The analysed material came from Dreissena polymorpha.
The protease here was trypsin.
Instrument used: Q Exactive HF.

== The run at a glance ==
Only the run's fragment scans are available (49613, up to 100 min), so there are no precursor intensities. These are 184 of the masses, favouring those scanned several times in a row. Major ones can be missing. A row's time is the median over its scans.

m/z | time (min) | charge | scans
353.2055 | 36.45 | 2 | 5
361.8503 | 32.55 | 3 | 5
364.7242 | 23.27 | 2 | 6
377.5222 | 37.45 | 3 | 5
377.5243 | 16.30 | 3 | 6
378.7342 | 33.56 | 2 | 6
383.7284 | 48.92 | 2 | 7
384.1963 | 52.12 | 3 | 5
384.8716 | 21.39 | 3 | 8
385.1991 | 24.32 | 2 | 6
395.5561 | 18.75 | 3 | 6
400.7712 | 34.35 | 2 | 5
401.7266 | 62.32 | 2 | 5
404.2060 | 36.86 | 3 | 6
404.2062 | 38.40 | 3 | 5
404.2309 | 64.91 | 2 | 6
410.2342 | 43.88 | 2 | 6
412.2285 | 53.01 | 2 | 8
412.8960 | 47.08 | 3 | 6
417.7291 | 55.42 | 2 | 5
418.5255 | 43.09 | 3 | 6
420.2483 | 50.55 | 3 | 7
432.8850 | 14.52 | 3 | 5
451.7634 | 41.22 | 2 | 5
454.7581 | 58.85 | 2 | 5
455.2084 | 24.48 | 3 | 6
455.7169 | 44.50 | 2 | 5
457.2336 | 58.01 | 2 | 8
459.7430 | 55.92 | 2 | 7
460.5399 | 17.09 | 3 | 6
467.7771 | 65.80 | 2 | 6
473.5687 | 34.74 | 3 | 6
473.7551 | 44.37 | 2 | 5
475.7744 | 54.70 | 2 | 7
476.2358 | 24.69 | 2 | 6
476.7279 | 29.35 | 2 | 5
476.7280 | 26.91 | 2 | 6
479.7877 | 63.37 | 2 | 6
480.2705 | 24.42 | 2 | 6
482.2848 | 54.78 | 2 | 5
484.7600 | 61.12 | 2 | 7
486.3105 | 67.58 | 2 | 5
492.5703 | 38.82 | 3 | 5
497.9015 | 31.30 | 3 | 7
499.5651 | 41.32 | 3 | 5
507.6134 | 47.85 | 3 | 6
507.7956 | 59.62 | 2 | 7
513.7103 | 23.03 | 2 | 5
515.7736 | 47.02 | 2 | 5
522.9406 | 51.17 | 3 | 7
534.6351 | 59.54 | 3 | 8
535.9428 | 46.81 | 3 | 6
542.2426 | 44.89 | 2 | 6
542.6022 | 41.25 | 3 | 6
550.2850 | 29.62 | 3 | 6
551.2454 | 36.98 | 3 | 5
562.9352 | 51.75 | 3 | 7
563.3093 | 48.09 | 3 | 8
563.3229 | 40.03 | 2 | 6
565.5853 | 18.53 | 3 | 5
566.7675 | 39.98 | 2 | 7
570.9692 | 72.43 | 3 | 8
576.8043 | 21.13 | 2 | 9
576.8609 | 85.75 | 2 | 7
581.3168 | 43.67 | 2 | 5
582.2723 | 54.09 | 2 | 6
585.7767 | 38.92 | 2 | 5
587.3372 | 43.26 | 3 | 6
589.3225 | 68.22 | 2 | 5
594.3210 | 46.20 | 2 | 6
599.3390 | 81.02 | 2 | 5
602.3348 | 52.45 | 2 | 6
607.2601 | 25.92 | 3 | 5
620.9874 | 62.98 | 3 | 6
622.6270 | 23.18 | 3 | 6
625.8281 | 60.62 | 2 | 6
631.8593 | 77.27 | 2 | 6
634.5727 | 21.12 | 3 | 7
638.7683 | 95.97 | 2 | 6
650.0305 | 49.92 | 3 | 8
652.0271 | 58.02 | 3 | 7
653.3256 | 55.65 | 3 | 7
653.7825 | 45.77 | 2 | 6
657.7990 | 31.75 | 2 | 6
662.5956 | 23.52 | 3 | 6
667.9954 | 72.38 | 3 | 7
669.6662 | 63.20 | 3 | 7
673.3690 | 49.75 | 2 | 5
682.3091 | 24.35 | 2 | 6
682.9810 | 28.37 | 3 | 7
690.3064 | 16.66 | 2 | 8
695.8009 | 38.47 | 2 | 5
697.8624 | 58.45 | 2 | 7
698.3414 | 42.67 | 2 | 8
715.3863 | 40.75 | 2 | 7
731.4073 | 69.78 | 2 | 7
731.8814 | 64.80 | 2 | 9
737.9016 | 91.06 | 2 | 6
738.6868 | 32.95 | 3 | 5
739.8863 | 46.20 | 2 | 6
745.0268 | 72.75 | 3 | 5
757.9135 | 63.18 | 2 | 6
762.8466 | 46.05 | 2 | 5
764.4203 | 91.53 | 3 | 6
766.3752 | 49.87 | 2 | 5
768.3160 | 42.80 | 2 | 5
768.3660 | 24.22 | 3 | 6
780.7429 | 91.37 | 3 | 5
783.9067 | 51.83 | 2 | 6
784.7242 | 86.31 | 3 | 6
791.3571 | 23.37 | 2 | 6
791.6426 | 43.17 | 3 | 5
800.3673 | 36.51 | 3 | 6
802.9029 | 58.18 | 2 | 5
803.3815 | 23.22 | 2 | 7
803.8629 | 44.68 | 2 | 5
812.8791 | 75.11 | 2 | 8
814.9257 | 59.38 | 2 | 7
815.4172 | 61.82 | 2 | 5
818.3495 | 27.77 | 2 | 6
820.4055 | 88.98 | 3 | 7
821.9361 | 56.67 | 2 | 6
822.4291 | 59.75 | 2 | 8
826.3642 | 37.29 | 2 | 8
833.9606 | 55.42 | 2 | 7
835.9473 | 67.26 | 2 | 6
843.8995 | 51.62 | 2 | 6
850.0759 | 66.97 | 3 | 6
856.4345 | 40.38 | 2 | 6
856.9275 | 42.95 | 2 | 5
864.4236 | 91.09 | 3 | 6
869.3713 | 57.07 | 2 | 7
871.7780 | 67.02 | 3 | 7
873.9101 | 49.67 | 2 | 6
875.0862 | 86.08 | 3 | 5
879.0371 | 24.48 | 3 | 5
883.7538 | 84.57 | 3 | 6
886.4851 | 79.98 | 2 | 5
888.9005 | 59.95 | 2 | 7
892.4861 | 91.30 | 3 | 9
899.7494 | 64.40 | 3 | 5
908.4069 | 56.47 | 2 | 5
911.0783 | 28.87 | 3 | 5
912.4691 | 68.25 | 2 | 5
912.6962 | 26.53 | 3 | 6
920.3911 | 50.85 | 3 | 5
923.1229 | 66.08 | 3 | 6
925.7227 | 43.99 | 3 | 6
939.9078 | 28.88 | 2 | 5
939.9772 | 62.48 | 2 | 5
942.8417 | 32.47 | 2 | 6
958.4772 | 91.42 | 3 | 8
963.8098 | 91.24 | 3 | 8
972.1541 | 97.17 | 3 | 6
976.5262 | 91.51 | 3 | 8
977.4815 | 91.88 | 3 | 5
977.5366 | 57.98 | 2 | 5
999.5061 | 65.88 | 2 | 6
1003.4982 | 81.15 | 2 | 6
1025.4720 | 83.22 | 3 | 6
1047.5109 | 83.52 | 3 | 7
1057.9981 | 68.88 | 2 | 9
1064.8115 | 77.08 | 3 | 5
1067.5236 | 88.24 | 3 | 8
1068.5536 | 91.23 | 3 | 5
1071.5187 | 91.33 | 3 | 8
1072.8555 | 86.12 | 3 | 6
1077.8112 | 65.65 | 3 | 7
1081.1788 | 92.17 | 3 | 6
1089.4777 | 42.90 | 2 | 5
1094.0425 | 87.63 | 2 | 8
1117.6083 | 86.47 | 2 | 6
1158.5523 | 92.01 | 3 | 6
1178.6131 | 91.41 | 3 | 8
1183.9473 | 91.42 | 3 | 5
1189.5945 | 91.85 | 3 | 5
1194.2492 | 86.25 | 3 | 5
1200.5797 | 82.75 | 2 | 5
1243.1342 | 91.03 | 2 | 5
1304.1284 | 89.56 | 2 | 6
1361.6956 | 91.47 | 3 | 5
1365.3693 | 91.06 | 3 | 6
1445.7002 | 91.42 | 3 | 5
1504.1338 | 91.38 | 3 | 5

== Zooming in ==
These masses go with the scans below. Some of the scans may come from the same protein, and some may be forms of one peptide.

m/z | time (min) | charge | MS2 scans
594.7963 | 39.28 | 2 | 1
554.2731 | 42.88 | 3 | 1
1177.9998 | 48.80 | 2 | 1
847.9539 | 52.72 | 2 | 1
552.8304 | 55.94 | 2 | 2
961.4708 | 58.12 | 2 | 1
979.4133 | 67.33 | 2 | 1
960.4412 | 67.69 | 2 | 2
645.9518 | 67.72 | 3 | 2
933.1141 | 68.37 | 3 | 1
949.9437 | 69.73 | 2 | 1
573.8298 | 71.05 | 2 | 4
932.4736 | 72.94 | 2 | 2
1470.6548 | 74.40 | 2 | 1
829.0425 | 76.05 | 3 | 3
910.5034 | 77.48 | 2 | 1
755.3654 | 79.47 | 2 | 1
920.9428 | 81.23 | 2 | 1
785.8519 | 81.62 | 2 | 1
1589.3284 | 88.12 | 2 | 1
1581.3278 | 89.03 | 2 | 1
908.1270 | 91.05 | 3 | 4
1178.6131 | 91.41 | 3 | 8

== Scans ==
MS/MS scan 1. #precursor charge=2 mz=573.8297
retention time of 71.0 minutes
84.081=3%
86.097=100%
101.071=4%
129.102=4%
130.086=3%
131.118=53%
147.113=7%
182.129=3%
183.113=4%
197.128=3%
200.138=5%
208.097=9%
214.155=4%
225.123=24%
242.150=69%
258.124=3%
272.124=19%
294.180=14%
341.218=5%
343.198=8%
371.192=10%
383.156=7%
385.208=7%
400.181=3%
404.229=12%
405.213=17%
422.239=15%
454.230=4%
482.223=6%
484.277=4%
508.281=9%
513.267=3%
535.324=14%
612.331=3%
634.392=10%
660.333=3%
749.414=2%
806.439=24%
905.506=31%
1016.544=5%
Ion assignments: no ion series assigned
Leading candidate: not identified

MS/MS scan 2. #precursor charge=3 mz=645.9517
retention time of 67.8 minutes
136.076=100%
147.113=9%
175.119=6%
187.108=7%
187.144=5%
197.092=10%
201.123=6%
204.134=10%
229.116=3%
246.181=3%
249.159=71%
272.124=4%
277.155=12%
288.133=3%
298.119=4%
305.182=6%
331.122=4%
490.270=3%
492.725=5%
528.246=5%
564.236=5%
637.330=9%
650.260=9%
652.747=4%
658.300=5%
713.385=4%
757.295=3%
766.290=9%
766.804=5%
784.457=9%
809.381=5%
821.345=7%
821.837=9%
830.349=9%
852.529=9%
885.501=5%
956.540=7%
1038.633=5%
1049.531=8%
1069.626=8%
Ion assignments: y1 +K (147.113), y2 +G (204.134), y3 +T (305.182), y6 +FAN (637.330), y8 +GD (809.381), y15²⁺ (830.349), b2 +YI (277.155), y2-NH3 (187.108), y15-H2O²⁺ (821.345), y15-NH3²⁺ (821.837), a2 (249.159), internal LD-CO (201.123), internal LD (229.116), Y immonium (136.076)
Leading candidate: YILDNQNLDGDFANTGK with a potassium ion in place of a proton (+37.956 Da); the site is not settled, probability 0.40 or another sequence or form, probability 0.60

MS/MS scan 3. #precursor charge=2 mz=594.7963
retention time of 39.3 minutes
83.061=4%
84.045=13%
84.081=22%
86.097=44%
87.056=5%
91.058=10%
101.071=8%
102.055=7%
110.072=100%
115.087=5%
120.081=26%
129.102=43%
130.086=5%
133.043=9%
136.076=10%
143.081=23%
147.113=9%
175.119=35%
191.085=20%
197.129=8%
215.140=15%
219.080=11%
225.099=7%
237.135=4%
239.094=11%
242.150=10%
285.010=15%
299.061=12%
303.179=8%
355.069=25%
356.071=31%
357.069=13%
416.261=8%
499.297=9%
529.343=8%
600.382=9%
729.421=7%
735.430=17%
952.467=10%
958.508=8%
Ion assignments: y1 +R (175.119), y2 +Q (303.179), y3 +L (416.261), y4 +L (529.343), y5 +A (600.382), y6 +E (729.421), y8 +ND (958.508), a1 (102.055), E-H2O immonium (84.045), L/I immonium (86.097), N immonium (87.056), Q immonium (101.071)
Leading candidate: ETNDEALLQR, probability 0.99

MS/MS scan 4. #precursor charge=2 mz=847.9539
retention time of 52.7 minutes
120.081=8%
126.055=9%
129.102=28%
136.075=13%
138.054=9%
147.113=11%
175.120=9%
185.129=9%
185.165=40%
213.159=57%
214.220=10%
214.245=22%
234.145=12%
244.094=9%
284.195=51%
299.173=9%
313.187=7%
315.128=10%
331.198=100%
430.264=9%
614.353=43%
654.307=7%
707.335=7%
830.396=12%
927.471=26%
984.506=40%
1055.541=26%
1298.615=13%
Ion assignments: y1 +K (147.113), y2 +S (234.145), y3 +P (331.198), y4 +V (430.264), y6 +PS (614.353), y9 +PSE (927.471), y10 +G (984.506), y11 +A (1055.541), y13 +NE (1298.615), b2 +VI (213.159), b3 +A (284.195), y1-H2O (129.102), y3-H2O (313.187), a2 (185.165), internal IA (185.129), internal NE (244.094), internal ALN (299.173), internal NEA (315.128)
Leading candidate: VIALNEAGPSEPSVPSK, probability 0.99

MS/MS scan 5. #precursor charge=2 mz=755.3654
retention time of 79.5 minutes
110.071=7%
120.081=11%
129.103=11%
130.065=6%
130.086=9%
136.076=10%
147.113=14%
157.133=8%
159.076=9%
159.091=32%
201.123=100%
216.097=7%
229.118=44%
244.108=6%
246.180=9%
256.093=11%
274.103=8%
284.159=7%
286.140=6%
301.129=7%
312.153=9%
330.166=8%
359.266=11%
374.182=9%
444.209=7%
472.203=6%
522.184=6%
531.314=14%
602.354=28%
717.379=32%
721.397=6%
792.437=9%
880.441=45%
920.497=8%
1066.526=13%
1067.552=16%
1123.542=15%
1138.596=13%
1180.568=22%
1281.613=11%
Ion assignments: y1 +K (147.113), y2 +V (246.180), y3 +L (359.266), y5 +GD (531.314), y6 +A (602.354), y7 +D (717.379), y8 +Y (880.441), y9 +W (1066.526), y10 +G (1123.542), y11 +G (1180.568), y12 +T (1281.613), b2 +DL (229.118), b3 +T (330.166), b5 +GG (444.209), y1-H2O (129.103), y1-NH3 (130.086), b3-H2O (312.153), a2 (201.123), internal TG (159.076), internal TGG (216.097), internal GW (244.108), internal GDL (286.140), internal GGW (301.129), Y immonium (136.076), W immonium (159.091)
Leading candidate: DLTGGWYDAGDLVK, probability 0.99
Probably co-isolated: DSAVAFQAVAAFSAR/2 at m/z 755.89, with b3 (274.103), y7 (721.397), y8 (792.437), y9 (920.497), y11 (1138.596)

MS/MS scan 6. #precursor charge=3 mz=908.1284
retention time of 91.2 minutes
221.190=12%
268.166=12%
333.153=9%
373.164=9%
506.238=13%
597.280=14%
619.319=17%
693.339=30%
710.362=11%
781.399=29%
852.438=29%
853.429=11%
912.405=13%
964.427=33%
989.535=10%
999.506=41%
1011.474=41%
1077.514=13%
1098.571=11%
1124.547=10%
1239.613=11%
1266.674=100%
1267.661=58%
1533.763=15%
Ion assignments: y4 (597.280), y5 +L (710.362), y6 +A (781.399), y7 +A (852.438), y8 +F (999.506), y9 +V (1098.571), y11 +PA (1266.674), b9 (912.405), b10 +V (1011.474), b11 +L (1124.547), y5-NH3 (693.339), internal PAV (268.166), internal NFA (333.153)
Leading candidate: IPDGTGEQNVLNFAPAVFAALYMQR, probability 0.90

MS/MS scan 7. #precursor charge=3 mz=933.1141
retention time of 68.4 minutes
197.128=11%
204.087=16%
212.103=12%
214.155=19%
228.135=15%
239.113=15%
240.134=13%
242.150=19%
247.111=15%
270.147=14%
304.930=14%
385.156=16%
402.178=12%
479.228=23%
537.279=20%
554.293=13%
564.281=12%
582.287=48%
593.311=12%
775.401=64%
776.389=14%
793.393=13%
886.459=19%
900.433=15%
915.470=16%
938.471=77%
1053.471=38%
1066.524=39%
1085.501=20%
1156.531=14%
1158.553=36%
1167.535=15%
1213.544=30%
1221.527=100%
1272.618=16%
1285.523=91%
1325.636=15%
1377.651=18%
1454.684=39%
Ion assignments: y9 (775.401), y10 +Y (938.471), y11 +Q (1066.524), y13 +C(+57.02)V (1325.636), y14 +E (1454.684), b2 +QL (242.150), b3 +C(+57.02) (402.178), b3-NH3 (385.156), a2 (214.155), internal AGV (228.135)
Leading candidate: QLC(+57.02)WGDAGVNKIEC(+57.02)VQYGSSAAGLGR at M+1, probability 0.90

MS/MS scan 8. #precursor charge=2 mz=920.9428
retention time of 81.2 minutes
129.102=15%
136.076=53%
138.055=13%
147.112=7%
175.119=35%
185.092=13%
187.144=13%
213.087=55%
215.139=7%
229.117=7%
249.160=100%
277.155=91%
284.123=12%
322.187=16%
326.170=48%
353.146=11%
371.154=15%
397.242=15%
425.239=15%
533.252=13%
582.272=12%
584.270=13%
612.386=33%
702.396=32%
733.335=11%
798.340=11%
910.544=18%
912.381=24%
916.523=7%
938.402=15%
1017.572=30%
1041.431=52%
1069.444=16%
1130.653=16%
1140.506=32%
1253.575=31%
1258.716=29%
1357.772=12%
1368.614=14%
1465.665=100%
Ion assignments: y1 +R (175.119), y2 +F (322.187), y4 +ME (582.272), y6 +SE (798.340), y7 +N (912.381), y8 +E (1041.431), y9 +V (1140.506), y10 +L (1253.575), y11 +D (1368.614), y12 +P (1465.665), y12²⁺ (733.335), b2 +YL (277.155), a2 (249.160), internal PD-CO (185.092), internal PD (213.087), internal DL (229.117), internal PDL (326.170), internal LVPD (425.239), Y immonium (136.076)
Leading candidate: YLVPDLVENSEMEFR, probability 0.99

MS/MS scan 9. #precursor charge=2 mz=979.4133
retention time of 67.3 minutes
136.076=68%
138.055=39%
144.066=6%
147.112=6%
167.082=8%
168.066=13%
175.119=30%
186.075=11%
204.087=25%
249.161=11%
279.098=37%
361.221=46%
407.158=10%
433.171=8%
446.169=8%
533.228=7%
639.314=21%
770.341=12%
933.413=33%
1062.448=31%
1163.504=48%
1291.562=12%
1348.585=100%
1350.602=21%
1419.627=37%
Ion assignments: y1 +R (175.119), y3 +SV (361.221), y5 +YD (639.314), y6 +M (770.341), y7 +Y (933.413), y8 +E (1062.448), y9 +T (1163.504), y10 +Q (1291.562), y11 +G (1348.585), y12 +A (1419.627), b4 (407.158), internal YD (279.098), Y immonium (136.076)
Leading candidate: GAYDMAGQTEYMYDSVR at M+1, probability 0.99

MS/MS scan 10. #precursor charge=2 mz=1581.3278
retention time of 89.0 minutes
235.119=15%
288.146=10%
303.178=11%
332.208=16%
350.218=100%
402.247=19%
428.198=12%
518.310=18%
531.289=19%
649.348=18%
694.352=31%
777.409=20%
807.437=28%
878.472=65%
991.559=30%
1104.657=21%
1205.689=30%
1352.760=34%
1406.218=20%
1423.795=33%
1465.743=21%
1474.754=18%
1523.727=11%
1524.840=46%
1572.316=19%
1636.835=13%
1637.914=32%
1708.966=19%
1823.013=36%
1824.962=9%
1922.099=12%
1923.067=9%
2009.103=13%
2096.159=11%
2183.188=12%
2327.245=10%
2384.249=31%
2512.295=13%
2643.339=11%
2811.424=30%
Ion assignments: y2 +QR (303.178), y3 +V (402.247), y4 +E (531.289), y5 +Y (694.352), y6 +L (807.437), y7 +A (878.472), y8 +I (991.559), y9 +L (1104.657), y10 +T (1205.689), y11 +F (1352.760), y12 +A (1423.795), y13 +T (1524.840), y14 +L (1637.914), y15 +A (1708.966), y16 +N (1823.013), y17 +V (1922.099), y18 +S (2009.103), y19 +S (2096.159), y20 +S (2183.188), y22 +GS (2327.245), y23 +G (2384.249), y24 +Q (2512.295), y25 +M (2643.339), y27 +PA (2811.424), y27²⁺ (1406.218), y28²⁺ +H (1474.754), b3 +VIH (350.218), b5 +PA (518.310), b6 +M (649.348), b7 +Q (777.409), b16 (1523.727), y28-H2O²⁺ (1465.743), b3-H2O (332.208), parent-NH3²⁺ (1572.316), internal HP (235.119), internal PAMQ (428.198)
Leading candidate: VIHPAMQGGSSSSVNALTAFTLIALYEVQR at M+1, probability 0.99

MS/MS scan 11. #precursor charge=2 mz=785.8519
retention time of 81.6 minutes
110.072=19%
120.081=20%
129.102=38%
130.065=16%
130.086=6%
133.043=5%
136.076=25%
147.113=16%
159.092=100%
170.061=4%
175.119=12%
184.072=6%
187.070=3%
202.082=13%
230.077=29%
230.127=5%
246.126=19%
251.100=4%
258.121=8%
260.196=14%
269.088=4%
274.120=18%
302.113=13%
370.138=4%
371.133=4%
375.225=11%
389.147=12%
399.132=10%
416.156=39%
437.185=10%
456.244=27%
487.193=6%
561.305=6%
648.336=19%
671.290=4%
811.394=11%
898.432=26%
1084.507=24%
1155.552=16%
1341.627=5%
Ion assignments: y1 +K (147.113), y2 +L (260.196), y3 +D (375.225), y4 +W (561.305), y5 +S (648.336), y6 +Y (811.394), y7 +S (898.432), y8 +W (1084.507), y9 +A (1155.552), y10 +W (1341.627), b2 +ND (230.077), b3 +W (416.156), b4 +A (487.193), y1-H2O (129.102), y1-NH3 (130.086), b3-NH3 (399.132), a2 (202.082), internal WS (274.120), internal DW (302.113), internal SWD-H2O (371.133), internal SWD (389.147), internal WSY (437.185), Y immonium (136.076), W immonium (159.092)
Leading candidate: NDWAWSYSWDLK, probability 0.99

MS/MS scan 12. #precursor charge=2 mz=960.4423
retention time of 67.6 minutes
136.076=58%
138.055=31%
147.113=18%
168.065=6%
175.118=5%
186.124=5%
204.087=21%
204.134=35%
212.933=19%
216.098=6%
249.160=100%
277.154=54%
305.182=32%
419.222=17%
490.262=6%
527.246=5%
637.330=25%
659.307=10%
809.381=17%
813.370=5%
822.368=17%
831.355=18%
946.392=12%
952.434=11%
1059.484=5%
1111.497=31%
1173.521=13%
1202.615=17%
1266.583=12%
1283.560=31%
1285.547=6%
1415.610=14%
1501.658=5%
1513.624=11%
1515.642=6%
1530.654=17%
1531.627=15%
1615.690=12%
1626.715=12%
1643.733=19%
Ion assignments: y1 +K (147.113), y2 +G (204.134), y3 +T (305.182), y4 +N (419.222), y5 +A (490.262), y6 +F (637.330), y8 +GD (809.381), y9 +D(+21.98) (946.392), y10 +L (1059.484), y11 +N (1173.521), y13 +NQ (1415.610), y14 +D (1530.654), y15 +L (1643.733), y15²⁺ (822.368), b2 +YI (277.154), b9 (1111.497), b11 +GD (1283.560), b13 +FA (1501.658), b14 +N (1615.690), y2-H2O (186.124), y14-NH3 (1513.624), y15-NH3 (1626.715), y15-H2O²⁺ (813.370), a2 (249.160), internal NT (216.098), Y immonium (136.076)
Leading candidate: YILDNQNLDGDFANTGK and a sodium ion in place of a proton (+21.982 Da), position not fixed by the fragments, probability 0.90

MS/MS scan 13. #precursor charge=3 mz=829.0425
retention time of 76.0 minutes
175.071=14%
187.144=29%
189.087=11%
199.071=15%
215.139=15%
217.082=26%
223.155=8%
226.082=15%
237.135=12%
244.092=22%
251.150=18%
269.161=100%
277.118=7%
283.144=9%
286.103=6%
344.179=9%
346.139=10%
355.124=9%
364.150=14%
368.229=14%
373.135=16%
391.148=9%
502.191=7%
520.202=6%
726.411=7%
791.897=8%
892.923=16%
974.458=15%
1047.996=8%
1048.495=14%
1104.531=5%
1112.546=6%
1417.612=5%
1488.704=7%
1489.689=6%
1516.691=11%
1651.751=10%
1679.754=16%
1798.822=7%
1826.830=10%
Ion assignments: no ion series assigned
Leading candidate: none found

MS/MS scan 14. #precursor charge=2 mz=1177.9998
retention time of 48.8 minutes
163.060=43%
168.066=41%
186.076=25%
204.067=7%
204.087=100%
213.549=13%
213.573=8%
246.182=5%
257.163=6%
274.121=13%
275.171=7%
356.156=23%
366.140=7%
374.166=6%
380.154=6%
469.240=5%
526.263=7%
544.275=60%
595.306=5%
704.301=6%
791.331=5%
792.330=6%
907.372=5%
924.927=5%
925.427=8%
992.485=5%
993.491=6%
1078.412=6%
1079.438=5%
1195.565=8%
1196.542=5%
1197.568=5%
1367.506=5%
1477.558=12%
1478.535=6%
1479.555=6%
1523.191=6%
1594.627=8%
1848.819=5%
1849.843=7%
Ion assignments: y2 +QK (275.171), y5 +PGD (544.275), y6 +C(+57.02) (704.301), y7 +S (791.331), y10 +GDD (1078.412), b4 (374.166), y2-H2O (257.163), y5-H2O (526.263), b4-H2O (356.156), b5-H2O (469.240), y7 iso1 (792.330)
Leading candidate: GTNTIC(+57.02)LVQC(+57.02)QGDDSC(+57.02)PGDQK at M+2, probability 0.65 or GTNTIC(+57.02)LVEC(+57.02)QGDDSC(+57.02)PGDQK at M+1, probability 0.20 or another sequence or form, probability 0.15

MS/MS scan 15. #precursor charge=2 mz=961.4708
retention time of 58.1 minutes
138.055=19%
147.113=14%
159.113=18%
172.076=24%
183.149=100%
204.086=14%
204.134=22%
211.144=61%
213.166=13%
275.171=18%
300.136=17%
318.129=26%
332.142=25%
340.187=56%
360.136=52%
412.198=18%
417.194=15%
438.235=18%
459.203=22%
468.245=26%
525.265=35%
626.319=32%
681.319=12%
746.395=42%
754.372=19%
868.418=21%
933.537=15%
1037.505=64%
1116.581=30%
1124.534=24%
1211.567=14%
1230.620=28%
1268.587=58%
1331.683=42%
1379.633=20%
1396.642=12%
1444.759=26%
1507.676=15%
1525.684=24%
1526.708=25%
Ion assignments: y1 +K (147.113), y2 +G (204.134), y3 +A (275.171), y4 +Y (438.235), y5 +S (525.265), y6 +T (626.319), y7 +Q (754.372), y9 +PW (1037.505), y10 +S (1124.534), y11 +S (1211.567), y12 +G (1268.587), y13 +Q (1396.642), y14 +E (1525.684), y16²⁺ +PI (868.418), y14-H2O (1507.676), a2 (159.113), internal PIE (340.187), internal PWQ (412.198), internal PIEQ (468.245)
Leading candidate: SVPIEQGSSPWQTSYAGK, probability 0.99

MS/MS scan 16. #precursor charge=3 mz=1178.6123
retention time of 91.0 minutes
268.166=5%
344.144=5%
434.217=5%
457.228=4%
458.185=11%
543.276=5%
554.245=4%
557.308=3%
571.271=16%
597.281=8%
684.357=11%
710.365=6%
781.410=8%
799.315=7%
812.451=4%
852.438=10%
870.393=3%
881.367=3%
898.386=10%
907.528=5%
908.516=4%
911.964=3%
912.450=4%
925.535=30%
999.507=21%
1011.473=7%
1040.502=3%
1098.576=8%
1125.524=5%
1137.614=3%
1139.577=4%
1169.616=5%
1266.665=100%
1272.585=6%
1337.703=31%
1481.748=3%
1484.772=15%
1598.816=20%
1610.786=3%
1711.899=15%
Against scan 6, this peptide measures about 811.45 Da heavier. Recurring here: scan 6's y4, y5, y6, y7, y8, y9 and y11.
Ion assignments: y3 +MQR (434.217), y4 +Y (597.281), y5 +L (710.365), y6 +A (781.410), y7 +A (852.438), y8 +F (999.507), y9 +V (1098.576), y10 +A (1169.616), y11 +P (1266.665), y12 +A (1337.703), y13 +F (1484.772), y14 +N (1598.816), y15 +L (1711.899), b4 (458.185), b5 +L (571.271), b6 +I (684.357), b7 +K (812.451), b8 +I (925.535), b10 +PD (1137.614), b14 (1481.748), b17²⁺ +QNV (911.964), b5-NH3 (554.245), b8-H2O (907.528), b8-NH3 (908.516), a5 (543.276), internal PAV (268.166), internal IDD (344.144), internal IDDL (457.228), internal PAVFAA (557.308)
Leading candidate: NIDDLIKIPDGTGEQNVLNFAPAVFAALYMQR, probability 0.99

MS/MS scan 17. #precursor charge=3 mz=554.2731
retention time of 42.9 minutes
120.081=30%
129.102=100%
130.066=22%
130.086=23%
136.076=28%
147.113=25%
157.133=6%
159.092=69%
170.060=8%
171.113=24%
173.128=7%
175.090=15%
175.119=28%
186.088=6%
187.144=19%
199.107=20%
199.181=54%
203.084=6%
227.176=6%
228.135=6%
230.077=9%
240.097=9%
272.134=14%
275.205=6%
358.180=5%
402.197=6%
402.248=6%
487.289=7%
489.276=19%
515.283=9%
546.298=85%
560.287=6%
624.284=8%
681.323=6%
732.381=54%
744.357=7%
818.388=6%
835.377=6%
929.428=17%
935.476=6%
Ion assignments: y1 +R (175.119), y3 +IN (402.248), y4 +S (489.276), y5 +G (546.298), y6 +W (732.381), b4 (402.197), b5 +L (515.283), b7 +ND (744.357), b9 +GQ (929.428), y2-NH3 (272.134), y6-NH3²⁺ (358.180), a5 (487.289), internal GQ (186.088), internal LN (228.135), internal ND (230.077), W immonium (159.092)
Leading candidate: KDSALNDGQWGSINR, probability 0.99

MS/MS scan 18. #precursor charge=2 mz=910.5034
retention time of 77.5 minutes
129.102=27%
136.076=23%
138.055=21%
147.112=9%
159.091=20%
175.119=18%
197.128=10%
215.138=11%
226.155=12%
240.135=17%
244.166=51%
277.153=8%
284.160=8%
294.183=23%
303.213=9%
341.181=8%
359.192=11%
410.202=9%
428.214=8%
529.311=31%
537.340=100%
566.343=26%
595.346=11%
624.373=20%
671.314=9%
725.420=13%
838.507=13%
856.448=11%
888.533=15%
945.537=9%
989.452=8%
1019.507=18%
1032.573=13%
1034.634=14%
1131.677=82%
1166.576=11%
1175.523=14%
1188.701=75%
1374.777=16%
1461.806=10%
Ion assignments: y1 +K (147.112), y2 +P (244.166), y5 +PPV (537.340), y6 +S (624.373), y7 +T (725.420), y8 +L (838.507), y10 +PV (1034.634), y11 +P (1131.677), y11²⁺ (566.343), y12 +G (1188.701), y13 +W (1374.777), y14 +S (1461.806), b4 (359.192), y1-H2O (129.102), y2-H2O (226.155), b3-H2O (240.135), b4-H2O (341.181), b5-H2O (428.214), b7-H2O (671.314), internal PV (197.128), internal IT (215.138), internal PPV (294.183), internal PPVLTS (595.346), W immonium (159.091)
Leading candidate: GSITSWGPPVLTSPPVPK, probability 0.99

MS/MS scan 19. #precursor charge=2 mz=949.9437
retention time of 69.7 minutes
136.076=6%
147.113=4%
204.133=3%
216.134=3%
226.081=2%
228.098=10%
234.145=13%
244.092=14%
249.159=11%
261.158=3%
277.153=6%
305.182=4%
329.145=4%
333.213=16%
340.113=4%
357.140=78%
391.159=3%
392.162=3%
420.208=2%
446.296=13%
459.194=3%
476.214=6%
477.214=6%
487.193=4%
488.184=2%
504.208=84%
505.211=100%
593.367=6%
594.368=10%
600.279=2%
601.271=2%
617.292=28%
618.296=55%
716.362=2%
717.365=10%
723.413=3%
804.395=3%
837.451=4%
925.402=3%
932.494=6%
Compared with scan 12, this peptide measures about 21.00 Da lighter. Recurring here: that scan's b2, y1, y2 and y3.
Ion assignments: y1 +K (147.113), y2 +G (204.133), y3 +T (305.182), y4 +N(+0.98) (420.208), b2 +YI (277.153), a2 (249.159), Y immonium (136.076)
Leading candidate: YILDNQNLDGDFAN(+0.98)TGK, probability 0.65 or another sequence or form, probability 0.35

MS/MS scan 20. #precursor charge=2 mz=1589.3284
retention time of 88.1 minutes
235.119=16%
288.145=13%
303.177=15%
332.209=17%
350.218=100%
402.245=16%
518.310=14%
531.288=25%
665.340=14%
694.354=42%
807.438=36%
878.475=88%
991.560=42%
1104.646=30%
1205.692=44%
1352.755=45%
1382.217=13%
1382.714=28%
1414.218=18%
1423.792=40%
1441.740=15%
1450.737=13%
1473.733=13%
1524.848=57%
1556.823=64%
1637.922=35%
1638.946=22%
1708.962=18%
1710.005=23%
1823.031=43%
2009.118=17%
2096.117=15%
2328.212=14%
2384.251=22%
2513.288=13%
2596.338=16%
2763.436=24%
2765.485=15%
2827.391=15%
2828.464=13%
Ion assignments: y2 +QR (303.177), y3 +V (402.245), y4 +E (531.288), y5 +Y (694.354), y6 +L (807.438), y7 +A (878.475), y8 +I (991.560), y9 +L (1104.646), y10 +T (1205.692), y11 +F (1352.755), y12 +A (1423.792), y13 +T (1524.848), y14 +L (1637.922), y15 +A (1708.962), y16 +N (1823.031), y18 +SV (2009.118), y19 +S (2096.117), y23 (2384.251), y27 (2827.391), y27²⁺ (1414.218), b3 +VIH (350.218), b5 +PA (518.310), b6 +M(+15.99) (665.340), y27-CH4SO (2763.436), y27-CH4SO²⁺ (1382.217), y28-H2O²⁺ (1473.733), b3-H2O (332.209), parent-CH4SO²⁺ (1556.823), internal HP (235.119), y27-CH4SO²⁺ iso1 (1382.714)
Leading candidate: VIHPAM(+15.99)QGGSSSSVNALTAFTLIALYEVQR at M+1, probability 0.98

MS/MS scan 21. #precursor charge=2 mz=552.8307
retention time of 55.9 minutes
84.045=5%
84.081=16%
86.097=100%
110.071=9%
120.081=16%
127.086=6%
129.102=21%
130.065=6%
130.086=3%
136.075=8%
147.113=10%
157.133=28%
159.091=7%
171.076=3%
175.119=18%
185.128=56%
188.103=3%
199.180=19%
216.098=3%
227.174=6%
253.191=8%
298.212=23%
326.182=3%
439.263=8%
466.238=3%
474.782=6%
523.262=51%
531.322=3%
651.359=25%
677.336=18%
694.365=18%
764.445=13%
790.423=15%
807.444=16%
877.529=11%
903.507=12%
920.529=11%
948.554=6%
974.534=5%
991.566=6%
Ion assignments: y1 +R (175.119), y3 +YQ (466.238), y4 +G (523.262), y5 +K(+43.01) (694.365), y6 +L (807.444), y7 +L (920.529), y8 +A (991.566), b2 +IA (185.128), b3 +L (298.212), y5-NH3 (677.336), y6-NH3 (790.423), y7-NH3 (903.507), y8-NH3 (974.534), a2 (157.133), internal LL-CO (199.180), internal LL (227.174), Q-NH3 immonium (84.045), L/I immonium (86.097), Y immonium (136.075)
Leading candidate: IALLK(+43.01)GYQR, probability 0.90

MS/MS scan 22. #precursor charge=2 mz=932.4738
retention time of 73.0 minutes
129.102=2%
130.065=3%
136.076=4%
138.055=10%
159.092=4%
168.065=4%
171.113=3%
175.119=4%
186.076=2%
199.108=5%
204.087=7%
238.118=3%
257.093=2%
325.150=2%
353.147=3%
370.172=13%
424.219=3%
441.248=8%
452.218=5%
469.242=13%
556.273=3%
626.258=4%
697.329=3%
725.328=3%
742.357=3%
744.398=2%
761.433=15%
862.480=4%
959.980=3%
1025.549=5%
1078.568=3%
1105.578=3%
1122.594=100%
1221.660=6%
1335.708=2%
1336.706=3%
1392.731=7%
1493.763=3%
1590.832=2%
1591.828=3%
Ion assignments: y1 +R (175.119), y7 (761.433), y8 +T (862.480), y9 +Y (1025.549), y10 +P (1122.594), y11 +V (1221.660), y12 +N (1335.708), y13 +G (1392.731), y15 +PT (1590.832), b7 (742.357), y7-NH3 (744.398), y10-NH3 (1105.578), b6-NH3 (626.258), b7-NH3 (725.328), internal GL (171.113), internal PT (199.108), internal PTGN (370.172), internal PTGNV (469.242), Y immonium (136.076), W immonium (159.092)
Leading candidate: WSPTGNVPYTPGGLVYR, probability 0.99

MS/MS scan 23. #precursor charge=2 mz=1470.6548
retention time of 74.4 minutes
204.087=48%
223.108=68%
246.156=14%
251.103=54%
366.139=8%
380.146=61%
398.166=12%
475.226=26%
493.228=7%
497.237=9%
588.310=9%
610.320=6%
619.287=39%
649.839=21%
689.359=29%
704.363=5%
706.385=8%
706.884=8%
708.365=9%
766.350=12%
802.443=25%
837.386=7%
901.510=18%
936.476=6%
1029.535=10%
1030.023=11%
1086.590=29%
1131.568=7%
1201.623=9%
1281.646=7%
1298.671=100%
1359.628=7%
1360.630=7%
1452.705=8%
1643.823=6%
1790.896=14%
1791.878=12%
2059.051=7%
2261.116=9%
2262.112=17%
Ion assignments: no ion series assigned
Leading candidate: none found

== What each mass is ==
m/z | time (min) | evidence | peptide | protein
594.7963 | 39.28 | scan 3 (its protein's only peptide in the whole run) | ETNDEALLQR | Nidogen (A0A9D3YF19) (rests on one peptide)
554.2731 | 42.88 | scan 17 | KDSALNDGQWGSINR | Endoglucanase (A0A9D3YWV0)
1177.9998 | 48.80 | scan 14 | GTNTIC(+57.02)LVQC(+57.02)QGDDSC(+57.02)PGDQK at M+2 (uncertain) | Kielin/chordin-like protein (A0A9D4BNS7), if the peptide is right
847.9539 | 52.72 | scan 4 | VIALNEAGPSEPSVPSK | non-specific serine/threonine protein kinase (A0A9D4MKL8)
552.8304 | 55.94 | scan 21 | IALLK(+43.01)GYQR | Uncharacterized protein (A0A9D4K9F4)
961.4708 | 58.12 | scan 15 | SVPIEQGSSPWQTSYAGK | Endoglucanase (A0A9D3YWV0)
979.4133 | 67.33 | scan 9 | GAYDMAGQTEYMYDSVR at M+1 | Endoglucanase (A0A9D3YWV0)
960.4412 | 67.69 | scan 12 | YILDNQNLDGDFANTGK, carrying a sodium ion in place of a proton (+21.982 Da) at an undetermined site | Uncharacterized protein (A0A9D4K9F4)
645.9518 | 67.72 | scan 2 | YILDNQNLDGDFANTGK and a potassium ion in place of a proton (+37.956 Da), position not fixed by the fragments (only a guess) | Uncharacterized protein (A0A9D4K9F4), if the peptide is right
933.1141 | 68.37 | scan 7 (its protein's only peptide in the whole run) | QLC(+57.02)WGDAGVNKIEC(+57.02)VQYGSSAAGLGR at M+1 | Nidogen (A0A9D3YF19) (rests on one peptide)
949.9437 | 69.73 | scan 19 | YILDNQNLDGDFAN(+0.98)TGK (uncertain) | Uncharacterized protein (A0A9D4K9F4), if the peptide is right
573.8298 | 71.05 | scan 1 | unlabelled | -
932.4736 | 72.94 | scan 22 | WSPTGNVPYTPGGLVYR | Endoglucanase (A0A9D3YWV0)
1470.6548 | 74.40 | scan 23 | unlabelled | -
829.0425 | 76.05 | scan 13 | unlabelled | -
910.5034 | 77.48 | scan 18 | GSITSWGPPVLTSPPVPK | Endoglucanase (A0A9D3YWV0)
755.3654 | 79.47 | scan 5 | DLTGGWYDAGDLVK | Endoglucanase (A0A9D3YWV0)
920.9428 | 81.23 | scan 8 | YLVPDLVENSEMEFR | non-specific serine/threonine protein kinase (A0A9D4MKL8)
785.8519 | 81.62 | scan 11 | NDWAWSYSWDLK | Endoglucanase (A0A9D3YWV0)
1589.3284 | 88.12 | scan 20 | VIHPAM(+15.99)QGGSSSSVNALTAFTLIALYEVQR at M+1 | Uncharacterized protein (A0A9D4K9F4)
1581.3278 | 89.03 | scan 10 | VIHPAMQGGSSSSVNALTAFTLIALYEVQR at M+1 | Uncharacterized protein (A0A9D4K9F4)
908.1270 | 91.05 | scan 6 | IPDGTGEQNVLNFAPAVFAALYMQR | Uncharacterized protein (A0A9D4K9F4)
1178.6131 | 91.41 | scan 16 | NIDDLIKIPDGTGEQNVLNFAPAVFAALYMQR | Uncharacterized protein (A0A9D4K9F4)

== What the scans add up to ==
- Scans 3 and 7: 2 peptides of Nidogen (DPMN_084863, A0A9D3YF19). These scans cover residues 117-126 and 1141-1166 of its 1535 residues.
- Scans 4 and 8: 2 peptides of non-specific serine/threonine protein kinase (DPMN_000993, A0A9D4MKL8). These scans cover residues 1280-1296 and 2354-2368 of its 2639 residues.
- Scans 5, 9, 11, 15, 17, 18 and 22: 7 peptides of Endoglucanase (DPMN_065642, A0A9D3YWV0). These scans cover residues 22-39, 120-137, 253-281, 302-318, 463-474 and 506-522 of its 668 residues.
- Scans 6, 10, 12, 16, 20 and 21: 5 peptides of Uncharacterized protein (DPMN_108715, A0A9D4K9F4). These scans cover residues 981-1012, 1028-1036 and 1075-1121 of its 1146 residues. Scans 2 and 19 may belong here too.